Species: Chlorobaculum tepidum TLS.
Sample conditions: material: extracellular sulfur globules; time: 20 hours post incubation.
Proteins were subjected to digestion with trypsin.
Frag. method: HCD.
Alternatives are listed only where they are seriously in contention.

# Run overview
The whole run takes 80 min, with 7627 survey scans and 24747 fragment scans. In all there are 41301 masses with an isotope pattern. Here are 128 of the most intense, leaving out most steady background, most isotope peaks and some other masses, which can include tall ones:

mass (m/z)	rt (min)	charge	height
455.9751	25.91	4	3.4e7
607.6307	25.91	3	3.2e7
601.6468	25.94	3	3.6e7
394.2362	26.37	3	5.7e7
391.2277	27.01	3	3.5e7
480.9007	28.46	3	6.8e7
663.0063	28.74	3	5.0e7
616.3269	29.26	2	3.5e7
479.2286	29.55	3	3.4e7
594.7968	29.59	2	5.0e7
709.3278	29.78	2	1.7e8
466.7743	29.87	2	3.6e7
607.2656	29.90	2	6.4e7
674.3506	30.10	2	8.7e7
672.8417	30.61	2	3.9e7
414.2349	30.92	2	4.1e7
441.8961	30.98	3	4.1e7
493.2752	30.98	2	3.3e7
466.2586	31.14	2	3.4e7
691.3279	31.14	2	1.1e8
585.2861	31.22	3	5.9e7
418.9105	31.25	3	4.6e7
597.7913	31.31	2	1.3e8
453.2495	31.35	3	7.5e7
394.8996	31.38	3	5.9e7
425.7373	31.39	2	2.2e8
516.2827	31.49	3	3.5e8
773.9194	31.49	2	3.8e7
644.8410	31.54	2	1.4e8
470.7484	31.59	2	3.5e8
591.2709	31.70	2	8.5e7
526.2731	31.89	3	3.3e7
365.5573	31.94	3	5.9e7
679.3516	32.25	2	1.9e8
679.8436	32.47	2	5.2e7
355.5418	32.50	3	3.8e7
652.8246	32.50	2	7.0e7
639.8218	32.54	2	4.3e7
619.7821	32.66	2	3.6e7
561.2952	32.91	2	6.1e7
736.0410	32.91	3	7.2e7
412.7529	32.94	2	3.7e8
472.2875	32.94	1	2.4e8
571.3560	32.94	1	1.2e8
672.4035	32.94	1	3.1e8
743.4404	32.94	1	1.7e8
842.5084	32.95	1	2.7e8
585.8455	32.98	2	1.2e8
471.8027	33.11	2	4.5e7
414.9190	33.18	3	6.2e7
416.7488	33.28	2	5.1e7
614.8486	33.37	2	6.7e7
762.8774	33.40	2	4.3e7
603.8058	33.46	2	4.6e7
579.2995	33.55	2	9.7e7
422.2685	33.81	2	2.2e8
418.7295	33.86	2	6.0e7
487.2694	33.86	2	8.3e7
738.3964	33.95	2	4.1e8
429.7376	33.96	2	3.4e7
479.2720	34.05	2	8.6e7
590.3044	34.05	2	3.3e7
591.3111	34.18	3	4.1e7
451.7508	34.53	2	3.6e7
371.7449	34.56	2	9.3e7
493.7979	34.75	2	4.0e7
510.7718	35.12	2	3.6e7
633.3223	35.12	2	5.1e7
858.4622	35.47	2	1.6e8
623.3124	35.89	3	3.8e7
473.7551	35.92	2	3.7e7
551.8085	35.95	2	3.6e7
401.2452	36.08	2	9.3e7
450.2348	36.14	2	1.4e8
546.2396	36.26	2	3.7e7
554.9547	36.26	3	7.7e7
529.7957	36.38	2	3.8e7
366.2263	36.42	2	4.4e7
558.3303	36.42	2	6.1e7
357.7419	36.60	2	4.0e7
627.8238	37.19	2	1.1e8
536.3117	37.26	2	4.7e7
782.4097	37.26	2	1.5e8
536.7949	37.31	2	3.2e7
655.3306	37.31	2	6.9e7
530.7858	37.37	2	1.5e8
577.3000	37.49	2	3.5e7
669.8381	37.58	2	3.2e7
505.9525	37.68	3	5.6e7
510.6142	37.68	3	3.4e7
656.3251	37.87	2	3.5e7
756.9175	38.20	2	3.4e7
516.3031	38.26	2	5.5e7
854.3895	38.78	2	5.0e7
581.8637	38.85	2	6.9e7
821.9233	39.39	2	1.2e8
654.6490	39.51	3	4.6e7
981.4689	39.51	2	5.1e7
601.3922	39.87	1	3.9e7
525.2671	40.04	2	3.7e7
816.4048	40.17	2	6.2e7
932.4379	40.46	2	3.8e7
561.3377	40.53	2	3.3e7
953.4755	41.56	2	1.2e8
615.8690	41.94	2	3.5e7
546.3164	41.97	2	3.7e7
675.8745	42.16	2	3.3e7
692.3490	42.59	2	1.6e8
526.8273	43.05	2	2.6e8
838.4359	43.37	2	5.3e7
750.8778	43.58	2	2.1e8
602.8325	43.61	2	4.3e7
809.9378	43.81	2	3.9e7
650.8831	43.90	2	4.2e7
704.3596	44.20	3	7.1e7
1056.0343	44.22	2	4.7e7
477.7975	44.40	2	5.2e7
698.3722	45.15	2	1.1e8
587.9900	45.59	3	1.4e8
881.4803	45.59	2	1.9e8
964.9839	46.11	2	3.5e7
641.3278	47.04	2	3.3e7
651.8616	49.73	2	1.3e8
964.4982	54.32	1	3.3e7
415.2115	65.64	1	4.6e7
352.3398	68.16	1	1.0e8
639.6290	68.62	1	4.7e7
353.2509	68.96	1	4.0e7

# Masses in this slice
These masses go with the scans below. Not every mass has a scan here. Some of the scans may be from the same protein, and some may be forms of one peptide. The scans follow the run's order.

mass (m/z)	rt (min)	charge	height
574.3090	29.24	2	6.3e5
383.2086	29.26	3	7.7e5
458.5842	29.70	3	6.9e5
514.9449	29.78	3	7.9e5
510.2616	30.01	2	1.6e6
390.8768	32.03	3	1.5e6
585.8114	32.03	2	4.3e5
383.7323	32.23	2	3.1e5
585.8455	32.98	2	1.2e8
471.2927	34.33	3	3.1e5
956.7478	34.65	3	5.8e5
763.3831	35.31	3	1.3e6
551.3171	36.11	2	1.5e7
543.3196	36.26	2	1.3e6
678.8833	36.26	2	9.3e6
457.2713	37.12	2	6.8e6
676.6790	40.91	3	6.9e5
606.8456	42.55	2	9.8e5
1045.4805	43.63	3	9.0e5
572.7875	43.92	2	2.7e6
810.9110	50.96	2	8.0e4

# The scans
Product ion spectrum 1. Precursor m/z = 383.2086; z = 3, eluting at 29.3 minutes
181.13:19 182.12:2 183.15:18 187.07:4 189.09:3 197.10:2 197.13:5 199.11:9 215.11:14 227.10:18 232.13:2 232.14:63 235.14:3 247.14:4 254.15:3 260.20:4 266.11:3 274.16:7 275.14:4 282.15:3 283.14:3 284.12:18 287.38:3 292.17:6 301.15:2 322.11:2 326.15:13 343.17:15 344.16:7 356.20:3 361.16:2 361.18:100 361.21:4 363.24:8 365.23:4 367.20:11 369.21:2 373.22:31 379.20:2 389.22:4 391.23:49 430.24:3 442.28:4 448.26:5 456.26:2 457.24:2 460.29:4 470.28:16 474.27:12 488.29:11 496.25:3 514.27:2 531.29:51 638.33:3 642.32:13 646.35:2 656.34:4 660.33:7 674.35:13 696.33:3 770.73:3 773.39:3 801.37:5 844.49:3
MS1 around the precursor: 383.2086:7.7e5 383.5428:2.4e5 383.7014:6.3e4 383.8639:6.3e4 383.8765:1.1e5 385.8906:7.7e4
Peptide call: KYVPEGIEGR
How sure: 0.99
Fragment assignments: 361.18 is y3; 232.14 is y2; 531.29 is y5; 391.23 is b3; 373.22 is b3-H2O; 284.12 is PEG internal; 227.10 is PE internal; 470.28 is b4-H2O; 343.17 is y3-H2O; 215.11 is y2-NH3; 642.32 is y6-H2O; 674.35 is b6; 474.27 is y4; 488.29 is b4; 199.11 is PE-CO internal; 363.24 is a3; 344.16 is y3-NH3; 660.33 is y6; 274.16 is b2-H2O; 292.17 is b2; 197.13 is VP internal; 275.14 is b2-NH3; 460.29 is a4; 656.34 is b6-H2O; 187.07 is EG internal; 266.11 is PEG-H2O internal; 514.27 is y5-NH3; 457.24 is y4-NH3; 456.26 is y4-H2O; 379.20 is y7++

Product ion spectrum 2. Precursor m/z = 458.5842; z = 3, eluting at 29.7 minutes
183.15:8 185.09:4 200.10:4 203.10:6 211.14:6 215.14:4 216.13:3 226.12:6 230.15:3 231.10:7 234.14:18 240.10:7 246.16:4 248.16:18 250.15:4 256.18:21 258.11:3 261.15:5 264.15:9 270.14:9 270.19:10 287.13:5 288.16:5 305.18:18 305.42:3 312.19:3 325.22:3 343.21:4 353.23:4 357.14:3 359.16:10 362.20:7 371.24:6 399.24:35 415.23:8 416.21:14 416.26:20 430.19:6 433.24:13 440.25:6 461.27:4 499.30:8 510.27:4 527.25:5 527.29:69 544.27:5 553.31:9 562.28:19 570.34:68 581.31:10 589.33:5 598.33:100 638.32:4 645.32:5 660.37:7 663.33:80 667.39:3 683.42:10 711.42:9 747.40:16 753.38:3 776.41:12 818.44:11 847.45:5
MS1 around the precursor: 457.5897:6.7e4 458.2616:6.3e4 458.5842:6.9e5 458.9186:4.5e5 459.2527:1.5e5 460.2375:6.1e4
Peptide call: RLEQAITEQASK
How sure: 0.99
Fragment assignments: 598.33 is b5; 663.33 is y6; 527.29 is b4; 570.34 is a5; 399.24 is b3; 562.28 is y5; 305.18 is y3; 234.14 is y2; 416.21 is y4-NH3; 433.24 is y4; 776.41 is y7; 683.42 is a6; 270.19 is b2; 359.16 is TEQ internal; 581.31 is b5-NH3; 711.42 is b6; 264.15 is b4++; 499.30 is a4; 415.23 is y4-H2O; 231.10 is TE internal; 240.10 is EQ-H2O internal; 430.19 is TEQA internal; 203.10 is TE-CO internal; 371.24 is a3; 288.16 is y3-NH3; 847.45 is y8; 645.32 is y6-H2O; 544.27 is y5-H2O; 287.13 is QAS internal; 200.10 is QA internal; 510.27 is b4-NH3; 215.14 is IT internal; 216.13 is y2-H2O; 258.11 is EQ internal

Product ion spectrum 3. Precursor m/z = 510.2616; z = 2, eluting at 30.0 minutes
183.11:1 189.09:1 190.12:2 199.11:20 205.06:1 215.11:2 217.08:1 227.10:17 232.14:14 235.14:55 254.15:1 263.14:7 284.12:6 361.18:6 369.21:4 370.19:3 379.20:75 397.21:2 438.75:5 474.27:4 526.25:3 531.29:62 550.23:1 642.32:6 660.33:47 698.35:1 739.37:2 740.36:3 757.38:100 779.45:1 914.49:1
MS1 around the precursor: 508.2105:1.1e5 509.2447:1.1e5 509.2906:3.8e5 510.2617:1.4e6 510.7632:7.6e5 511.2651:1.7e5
Against scan 1, this peptide measures about 128.10 Da lighter. The peaks in common include that scan's y2, y3, y4, y5, y6 and y7++. Moved by the same mass: that scan's b3 to 263.14 (b2 here).
Peptide call: YVPEGIEGR
How sure: 0.99
Fragment assignments: 757.38 is y7; 379.20 is y7++; 531.29 is y5; 235.14 is a2; 660.33 is y6; 199.11 is PE-CO internal; 227.10 is PE internal; 232.14 is y2; 263.14 is b2; 361.18 is y3; 642.32 is y6-H2O; 284.12 is PEG internal; 474.27 is y4; 740.36 is y7-NH3; 370.19 is y7-H2O++; 526.25 is PEGIE internal; 739.37 is y7-H2O; 397.21 is PEGI internal; 215.11 is y2-NH3

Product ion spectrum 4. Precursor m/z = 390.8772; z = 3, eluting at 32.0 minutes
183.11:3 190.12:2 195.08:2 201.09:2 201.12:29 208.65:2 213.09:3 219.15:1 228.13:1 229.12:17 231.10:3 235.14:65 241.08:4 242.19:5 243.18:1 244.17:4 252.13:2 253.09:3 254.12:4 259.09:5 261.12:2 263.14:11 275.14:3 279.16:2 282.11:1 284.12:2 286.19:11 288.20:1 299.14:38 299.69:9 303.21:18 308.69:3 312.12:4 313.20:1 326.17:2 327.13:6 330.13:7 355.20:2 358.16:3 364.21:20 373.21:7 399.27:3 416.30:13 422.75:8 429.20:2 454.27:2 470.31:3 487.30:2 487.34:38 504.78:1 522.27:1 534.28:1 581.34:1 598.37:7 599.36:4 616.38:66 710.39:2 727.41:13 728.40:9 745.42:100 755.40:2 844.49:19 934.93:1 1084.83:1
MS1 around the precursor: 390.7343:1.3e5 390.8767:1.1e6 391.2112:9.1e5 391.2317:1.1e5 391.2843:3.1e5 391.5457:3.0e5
Peptide call: YYVEEALKR
How sure: 0.99
Fragment assignments: 745.42 is y6; 616.38 is y5; 235.14 is YV-CO internal; 487.34 is y4; 299.14 is a2; 201.12 is VE-CO internal; 364.21 is y6-H2O++; 844.49 is y7; 303.21 is y2; 229.12 is VE internal; 416.30 is y3; 727.41 is y6-H2O; 263.14 is YV internal; 286.19 is y2-NH3; 299.69 is y5-H2O++; 422.75 is y7++; 330.13 is EEA internal; 373.21 is y6++; 598.37 is y5-H2O; 327.13 is b2; 259.09 is EE internal; 242.19 is LK internal; 312.12 is EEA-H2O internal; 599.36 is y5-NH3; 244.17 is y4++; 241.08 is EE-H2O internal; 470.31 is y4-NH3; 231.10 is EE-CO internal; 308.69 is y5++; 358.16 is VEE internal; 399.27 is y3-NH3; 201.09 is EA internal; 429.20 is VEEA internal; 208.65 is y3++

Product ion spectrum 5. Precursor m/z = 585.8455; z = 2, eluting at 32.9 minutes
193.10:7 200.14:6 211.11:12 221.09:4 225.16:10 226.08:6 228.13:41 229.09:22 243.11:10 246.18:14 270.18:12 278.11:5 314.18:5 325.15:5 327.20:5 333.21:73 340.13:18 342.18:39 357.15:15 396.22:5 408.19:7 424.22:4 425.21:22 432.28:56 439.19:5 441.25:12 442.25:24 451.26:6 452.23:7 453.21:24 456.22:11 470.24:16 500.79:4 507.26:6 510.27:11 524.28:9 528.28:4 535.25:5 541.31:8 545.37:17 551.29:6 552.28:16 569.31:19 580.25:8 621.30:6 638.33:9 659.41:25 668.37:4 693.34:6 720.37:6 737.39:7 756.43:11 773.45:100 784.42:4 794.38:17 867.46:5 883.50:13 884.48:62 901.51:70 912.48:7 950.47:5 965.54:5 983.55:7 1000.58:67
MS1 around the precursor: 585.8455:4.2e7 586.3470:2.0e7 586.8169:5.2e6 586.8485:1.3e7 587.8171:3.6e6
Peptide call: AVVQNNIVSVK
How sure: 0.99
Fragment assignments: 773.45 is y7; 333.21 is y3; 901.51 is y8; 1000.58 is y9; 884.48 is y8-NH3; 432.28 is y4; 228.13 is VQ internal; 342.18 is VQN internal; 659.41 is y6; 442.25 is y8-H2O++; 229.09 is NN internal; 545.37 is y5; 470.24 is QNNI internal; 357.15 is QNN internal; 246.18 is y2; 883.50 is y8-H2O; 270.18 is b3; 441.25 is VVQN internal; 456.22 is VQNN internal; 756.43 is y7-NH3; 243.11 is QN internal; 983.55 is y9-NH3; 200.14 is VQ-CO internal; 451.26 is y8++; 327.20 is VVQ internal; 500.79 is y9++

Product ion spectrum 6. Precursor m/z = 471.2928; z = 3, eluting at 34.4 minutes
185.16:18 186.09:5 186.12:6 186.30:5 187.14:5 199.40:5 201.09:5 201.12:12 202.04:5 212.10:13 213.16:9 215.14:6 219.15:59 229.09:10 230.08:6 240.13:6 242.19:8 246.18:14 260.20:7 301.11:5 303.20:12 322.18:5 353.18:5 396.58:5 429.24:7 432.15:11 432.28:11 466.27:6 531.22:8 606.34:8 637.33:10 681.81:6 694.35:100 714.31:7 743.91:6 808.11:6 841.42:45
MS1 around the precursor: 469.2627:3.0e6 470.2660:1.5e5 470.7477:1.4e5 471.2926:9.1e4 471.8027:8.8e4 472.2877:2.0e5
Peptide call: IKAVVQNNIVSVK
How sure: 0.90
Fragment assignments: 246.18 is y2; 432.28 is y4; 242.19 is b2

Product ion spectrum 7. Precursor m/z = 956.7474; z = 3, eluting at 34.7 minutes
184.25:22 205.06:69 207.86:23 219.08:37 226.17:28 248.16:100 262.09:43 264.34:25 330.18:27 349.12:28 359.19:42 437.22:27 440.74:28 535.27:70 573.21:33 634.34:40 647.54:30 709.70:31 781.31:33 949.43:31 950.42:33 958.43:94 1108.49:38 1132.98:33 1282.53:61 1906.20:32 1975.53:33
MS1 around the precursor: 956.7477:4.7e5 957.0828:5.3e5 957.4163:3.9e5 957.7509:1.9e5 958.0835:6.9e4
Peptide call: GM[Oxidation]GSLGAM[Oxidation]SEPEGSSDRYFQDVSAETK
How sure: 0.90
Fragment assignments: 248.16 is y2; 958.43 is y17++; 535.27 is y5; 205.06 is b2; 262.09 is b3; 359.19 is y3-H2O; 634.34 is y6; 219.08 is AM[Oxidation] internal; 573.21 is PEGSSD internal; 949.43 is y17-H2O++; 349.12 is b4

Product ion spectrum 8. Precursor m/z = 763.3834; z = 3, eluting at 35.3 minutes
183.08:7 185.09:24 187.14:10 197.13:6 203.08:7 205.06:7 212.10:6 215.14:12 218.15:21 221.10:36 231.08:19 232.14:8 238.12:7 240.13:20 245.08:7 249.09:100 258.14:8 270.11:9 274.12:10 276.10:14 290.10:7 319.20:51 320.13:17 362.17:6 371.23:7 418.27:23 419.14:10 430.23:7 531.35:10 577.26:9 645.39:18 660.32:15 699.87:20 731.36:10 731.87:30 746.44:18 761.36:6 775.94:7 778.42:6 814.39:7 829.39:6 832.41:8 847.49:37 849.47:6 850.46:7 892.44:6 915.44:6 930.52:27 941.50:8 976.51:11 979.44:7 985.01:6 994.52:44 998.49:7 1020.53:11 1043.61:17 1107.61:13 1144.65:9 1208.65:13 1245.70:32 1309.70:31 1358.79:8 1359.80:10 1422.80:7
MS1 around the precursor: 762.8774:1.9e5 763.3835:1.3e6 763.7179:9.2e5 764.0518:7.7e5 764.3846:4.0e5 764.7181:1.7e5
Peptide call: M[Oxidation]TASSDEKITTIM[Oxidation]TTNLVTAK
How sure: 0.99
Fragment assignments: 249.09 is b2; 319.20 is y3; 994.52 is y9; 847.49 is y8; 221.10 is a2; 1245.70 is y12-CH4SO; 1309.70 is y12; 930.52 is y9-CH4SO; 185.09 is b2-CH4SO; 418.27 is y4; 218.15 is y2; 240.13 is EK-H2O internal; 231.08 is b2-H2O; 746.44 is y7; 645.39 is y6; 320.13 is b3; 1043.61 is y10-CH4SO; 1208.65 is y11; 1107.61 is y10; 215.14 is IT internal; 1020.53 is y19++; 976.51 is y9-H2O; 187.14 is IT-CO internal; 531.35 is y5; 1359.80 is y13-CH4SO isotope; 419.14 is SSDE internal; 1144.65 is y11-CH4SO; 1358.79 is y13-CH4SO; 258.14 is EK internal; 941.50 is y17++; 1422.80 is y13; 371.23 is EKI internal; 430.23 is TTNL internal; 290.10 is SSD internal; 979.44 is b9; 775.94 is y14++; 245.08 is DE internal; 985.01 is y18++; 362.17 is TIM[Oxidation] internal; 915.44 is b9-CH4SO; 197.13 is IT-H2O internal

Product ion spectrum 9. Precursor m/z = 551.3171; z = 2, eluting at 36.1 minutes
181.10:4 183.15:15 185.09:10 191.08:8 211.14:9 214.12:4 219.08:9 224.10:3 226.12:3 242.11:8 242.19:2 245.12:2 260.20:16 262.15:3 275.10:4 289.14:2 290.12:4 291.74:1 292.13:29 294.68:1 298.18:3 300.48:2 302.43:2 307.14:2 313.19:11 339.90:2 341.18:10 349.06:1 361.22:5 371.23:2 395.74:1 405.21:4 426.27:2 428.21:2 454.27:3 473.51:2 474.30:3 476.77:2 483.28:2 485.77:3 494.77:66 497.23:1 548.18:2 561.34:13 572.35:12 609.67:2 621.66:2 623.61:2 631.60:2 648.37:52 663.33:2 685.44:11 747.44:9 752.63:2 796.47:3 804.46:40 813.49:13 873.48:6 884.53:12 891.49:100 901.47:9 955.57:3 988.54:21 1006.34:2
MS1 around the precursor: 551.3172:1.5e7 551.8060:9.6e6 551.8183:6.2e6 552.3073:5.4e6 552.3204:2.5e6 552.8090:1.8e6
Peptide call: LPSGVSSIVSR
How sure: 0.99
Fragment assignments: 891.49 is y9; 494.77 is y10++; 648.37 is y6; 804.46 is y8; 988.54 is y10; 183.15 is a2; 561.34 is y5; 185.09 is PS internal; 341.18 is PSGV internal; 747.44 is y7; 211.14 is b2; 242.11 is PSG internal; 873.48 is y9-H2O; 361.22 is y3; 262.15 is y2; 224.10 is PSG-H2O internal; 485.77 is y10-H2O++; 474.30 is y4; 454.27 is b5; 298.18 is b3; 428.21 is PSGVS internal; 426.27 is a5; 245.12 is y2-NH3

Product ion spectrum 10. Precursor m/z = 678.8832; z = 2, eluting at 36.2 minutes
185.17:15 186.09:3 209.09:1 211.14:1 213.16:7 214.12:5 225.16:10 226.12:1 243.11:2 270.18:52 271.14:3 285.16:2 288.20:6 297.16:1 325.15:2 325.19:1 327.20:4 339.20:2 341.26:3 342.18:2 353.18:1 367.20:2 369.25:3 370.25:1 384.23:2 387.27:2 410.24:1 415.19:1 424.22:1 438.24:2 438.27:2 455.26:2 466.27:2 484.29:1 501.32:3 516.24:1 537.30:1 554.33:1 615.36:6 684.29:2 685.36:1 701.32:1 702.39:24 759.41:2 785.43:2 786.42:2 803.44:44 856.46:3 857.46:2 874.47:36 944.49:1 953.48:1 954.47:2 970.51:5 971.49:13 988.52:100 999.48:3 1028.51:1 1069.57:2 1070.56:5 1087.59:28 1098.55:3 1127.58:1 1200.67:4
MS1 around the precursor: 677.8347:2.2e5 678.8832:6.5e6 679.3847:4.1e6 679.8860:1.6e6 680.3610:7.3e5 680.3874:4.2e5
Peptide call: GVLVNATSNNVIR
How sure: 0.99
Fragment assignments: 988.52 is y9; 270.18 is b3; 803.44 is y7; 874.47 is y8; 1087.59 is y10; 702.39 is y6; 185.17 is VL-CO internal; 971.49 is y9-NH3; 213.16 is VL internal; 615.36 is y5; 288.20 is y2; 214.12 is VN internal; 1070.56 is y10-NH3; 1200.67 is y11; 327.20 is LVN internal; 369.25 is b4; 341.26 is a4; 501.32 is y4; 186.09 is NA internal; 466.27 is b5-NH3; 387.27 is y3; 285.16 is VNA internal; 857.46 is y8-NH3; 785.43 is y7-H2O; 786.42 is y7-NH3; 1069.57 is b11; 554.33 is b6; 484.29 is y4-NH3; 685.36 is y6-NH3; 537.30 is b6-NH3; 953.48 is b10-NH3; 370.25 is y3-NH3; 415.19 is SNNV internal

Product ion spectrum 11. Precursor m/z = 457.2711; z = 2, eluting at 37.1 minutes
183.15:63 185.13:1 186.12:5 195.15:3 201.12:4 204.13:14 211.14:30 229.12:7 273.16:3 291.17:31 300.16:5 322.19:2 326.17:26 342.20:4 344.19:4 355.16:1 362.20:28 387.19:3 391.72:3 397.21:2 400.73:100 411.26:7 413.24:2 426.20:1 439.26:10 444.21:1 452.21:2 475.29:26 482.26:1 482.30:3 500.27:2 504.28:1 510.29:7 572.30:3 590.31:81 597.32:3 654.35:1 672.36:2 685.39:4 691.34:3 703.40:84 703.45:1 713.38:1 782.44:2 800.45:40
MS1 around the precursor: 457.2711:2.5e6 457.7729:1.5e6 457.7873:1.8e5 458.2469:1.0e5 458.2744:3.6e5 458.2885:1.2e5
Peptide call: LPLDIASGK
How sure: 0.99
Fragment assignments: 400.73 is y8++; 703.40 is y7; 590.31 is y6; 183.15 is a2; 800.45 is y8; 291.17 is y3; 211.14 is b2; 362.20 is y4; 326.17 is PLD internal; 475.29 is y5; 204.13 is y2; 439.26 is b4; 411.26 is a4; 510.29 is PLDIA internal; 229.12 is LD internal; 186.12 is y2-H2O; 300.16 is DIA internal; 342.20 is LDI internal; 201.12 is LD-CO internal; 344.19 is y4-H2O; 685.39 is y7-H2O; 387.19 is DIAS internal; 391.72 is y8-H2O++; 572.30 is y6-H2O; 597.32 is PLDIAS internal; 273.16 is y3-H2O; 782.44 is y8-H2O; 413.24 is LDIA internal; 185.13 is IA internal

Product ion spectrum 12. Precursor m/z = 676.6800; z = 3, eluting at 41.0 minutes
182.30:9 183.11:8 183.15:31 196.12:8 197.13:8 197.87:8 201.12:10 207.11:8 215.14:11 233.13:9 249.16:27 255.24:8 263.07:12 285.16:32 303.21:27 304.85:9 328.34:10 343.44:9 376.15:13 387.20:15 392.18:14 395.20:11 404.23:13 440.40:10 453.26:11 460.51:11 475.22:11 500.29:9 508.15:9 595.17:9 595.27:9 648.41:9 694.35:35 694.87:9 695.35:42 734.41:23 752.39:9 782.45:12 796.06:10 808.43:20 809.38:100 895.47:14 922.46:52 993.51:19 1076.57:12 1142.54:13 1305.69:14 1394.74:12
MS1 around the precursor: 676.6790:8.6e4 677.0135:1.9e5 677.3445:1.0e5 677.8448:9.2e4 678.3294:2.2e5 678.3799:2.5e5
Peptide call: YLDM[Oxidation]IAGVGVNAIGYGDKR
How sure: 0.90
Fragment assignments: 695.35 is y6; 285.16 is VNA internal; 249.16 is a2; 303.21 is y2; 808.43 is y7; 993.51 is y9; 1305.69 is y13; 392.18 is b3; 376.15 is LDM[Oxidation] internal; 475.22 is b4-CH4SO

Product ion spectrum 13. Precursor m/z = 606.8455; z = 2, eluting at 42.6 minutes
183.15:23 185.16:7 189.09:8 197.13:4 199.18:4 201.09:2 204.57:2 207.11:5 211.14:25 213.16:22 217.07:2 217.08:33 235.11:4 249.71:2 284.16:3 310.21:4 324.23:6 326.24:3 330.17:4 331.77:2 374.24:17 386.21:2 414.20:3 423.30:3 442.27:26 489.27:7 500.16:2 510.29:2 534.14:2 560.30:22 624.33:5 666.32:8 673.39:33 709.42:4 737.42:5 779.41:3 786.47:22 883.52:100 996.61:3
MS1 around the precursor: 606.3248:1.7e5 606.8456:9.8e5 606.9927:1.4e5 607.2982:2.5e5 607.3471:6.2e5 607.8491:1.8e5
Peptide call: TDIPLIADGGIK
How sure: 0.99
Fragment assignments: 883.52 is y9; 217.08 is b2; 673.39 is y7; 442.27 is y9++; 211.14 is IP internal; 183.15 is IP-CO internal; 786.47 is y8; 560.30 is y6; 374.24 is y4; 189.09 is a2; 489.27 is y5; 324.23 is IPL internal; 330.17 is b3; 996.61 is y10; 510.29 is PLIAD internal

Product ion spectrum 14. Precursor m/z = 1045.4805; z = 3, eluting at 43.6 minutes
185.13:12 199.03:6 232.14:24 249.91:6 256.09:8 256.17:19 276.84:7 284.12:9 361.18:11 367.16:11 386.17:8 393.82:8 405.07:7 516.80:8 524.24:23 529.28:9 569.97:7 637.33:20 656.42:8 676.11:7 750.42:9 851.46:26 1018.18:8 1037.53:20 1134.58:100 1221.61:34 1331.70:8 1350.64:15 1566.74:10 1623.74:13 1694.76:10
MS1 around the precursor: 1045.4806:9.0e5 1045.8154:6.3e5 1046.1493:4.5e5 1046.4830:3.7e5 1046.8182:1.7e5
Peptide call: ALAAGADSVM[Oxidation]M[Oxidation]GSVFAGTDESPGETILYEGR
How sure: 0.99
Fragment assignments: 1134.58 is y10; 1221.61 is y11; 851.46 is y7; 232.14 is y2; 524.24 is y4; 637.33 is y5; 1037.53 is y9; 256.17 is b3; 1350.64 is y12; 1623.74 is y15; 185.13 is b2; 361.18 is y3; 1566.74 is y14; 284.12 is PGE internal; 750.42 is y6

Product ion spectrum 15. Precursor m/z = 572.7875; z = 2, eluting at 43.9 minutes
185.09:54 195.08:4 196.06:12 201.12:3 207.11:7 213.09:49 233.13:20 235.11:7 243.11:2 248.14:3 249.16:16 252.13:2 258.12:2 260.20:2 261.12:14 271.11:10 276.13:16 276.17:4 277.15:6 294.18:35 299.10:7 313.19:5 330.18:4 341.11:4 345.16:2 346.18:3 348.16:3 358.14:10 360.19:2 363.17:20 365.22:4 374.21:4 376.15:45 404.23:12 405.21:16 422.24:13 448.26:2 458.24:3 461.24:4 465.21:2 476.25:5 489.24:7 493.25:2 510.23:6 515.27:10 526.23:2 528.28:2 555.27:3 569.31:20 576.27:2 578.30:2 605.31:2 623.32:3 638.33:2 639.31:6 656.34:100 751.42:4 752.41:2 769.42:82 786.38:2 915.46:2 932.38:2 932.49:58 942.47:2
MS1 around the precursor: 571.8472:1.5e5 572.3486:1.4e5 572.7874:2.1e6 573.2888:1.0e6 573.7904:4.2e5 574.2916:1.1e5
Peptide call: DPYLSFQFK
How sure: 0.99
Fragment assignments: 656.34 is y5; 769.42 is y6; 932.49 is y7; 185.09 is a2; 213.09 is b2; 376.15 is b3; 294.18 is y2; 569.31 is y4; 233.13 is PY-CO internal; 363.17 is SFQ internal; 276.13 is FQ internal; 405.21 is y3-NH3; 261.12 is PY internal; 422.24 is y3; 404.23 is y3-H2O; 358.14 is b3-H2O; 515.27 is y8++; 235.11 is SF internal; 207.11 is SF-CO internal; 489.24 is b4; 510.23 is SFQF internal; 277.15 is y2-NH3; 639.31 is y5-NH3; 476.25 is LSFQ internal; 276.17 is y2-H2O; 751.42 is y6-H2O; 461.24 is a4; 195.08 is b2-H2O; 374.21 is PYL internal; 248.14 is FQ-CO internal; 348.16 is a3; 201.12 is LS internal; 458.24 is y7-NH3++; 915.46 is y7-NH3; 752.41 is y6-NH3; 576.27 is b5; 638.33 is y5-H2O; 345.16 is SFQ-H2O internal

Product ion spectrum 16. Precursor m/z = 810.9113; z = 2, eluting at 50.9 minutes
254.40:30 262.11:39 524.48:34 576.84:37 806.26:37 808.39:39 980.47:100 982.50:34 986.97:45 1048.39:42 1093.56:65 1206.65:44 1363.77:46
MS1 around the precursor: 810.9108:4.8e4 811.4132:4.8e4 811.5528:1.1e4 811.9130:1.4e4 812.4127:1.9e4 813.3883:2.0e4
Peptide call: EGIDLLTAEDILM[Dioxidation]R
How sure: 0.35
Competing matches: something else 0.65
Fragment assignments: 980.47 is y8; 1093.56 is y9; 1206.65 is y10; 808.39 is y6

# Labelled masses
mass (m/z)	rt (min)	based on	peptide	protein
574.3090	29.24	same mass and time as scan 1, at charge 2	KYVPEGIEGR	guaB
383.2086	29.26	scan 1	KYVPEGIEGR	guaB
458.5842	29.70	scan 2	RLEQAITEQASK	argD
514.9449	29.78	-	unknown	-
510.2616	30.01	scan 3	YVPEGIEGR	guaB
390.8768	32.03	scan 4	YYVEEALKR	argD
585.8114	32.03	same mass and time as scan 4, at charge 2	YYVEEALKR	argD
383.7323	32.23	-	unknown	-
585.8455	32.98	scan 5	AVVQNNIVSVK	soxZ
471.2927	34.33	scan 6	IKAVVQNNIVSVK	soxZ
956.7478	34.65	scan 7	GM[Oxidation]GSLGAM[Oxidation]SEPEGSSDRYFQDVSAETK	guaB
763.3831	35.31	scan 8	M[Oxidation]TASSDEKITTIM[Oxidation]TTNLVTAK	guaB
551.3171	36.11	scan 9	LPSGVSSIVSR	csmJ
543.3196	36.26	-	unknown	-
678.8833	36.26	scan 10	GVLVNATSNNVIR	argD
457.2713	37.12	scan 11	LPLDIASGK	argD
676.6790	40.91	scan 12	YLDM[Oxidation]IAGVGVNAIGYGDKR	argD
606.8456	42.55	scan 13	TDIPLIADGGIK	guaB
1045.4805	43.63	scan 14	ALAAGADSVM[Oxidation]M[Oxidation]GSVFAGTDESPGETILYEGR	guaB
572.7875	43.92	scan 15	DPYLSFQFK	soxZ
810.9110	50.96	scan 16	EGIDLLTAEDILM[Dioxidation]R (only a guess)	guaB, if the peptide is right

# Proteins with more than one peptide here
- Scans 1, 3, 7, 8, 13 and 14: 6 peptides of Inosine-5'-monophosphate dehydrogenase (guaB, Q8KCW4). These scans cover residues 146-166, 334-345, 353-383 and 390-426 of its 494 residues. Scan 16 may belong here too.
- Scans 2, 4, 10, 11 and 12: 5 peptides of Acetylornithine aminotransferase (argD, P59316). These scans cover residues 22-30, 42-71 and 350-371 of its 400 residues.
- Scans 5, 6 and 15: 3 peptides of Sulfur oxidation protein SoxZ (soxZ, Q8KDM8). These scans cover residues 3-15 and 64-72 of its 101 residues.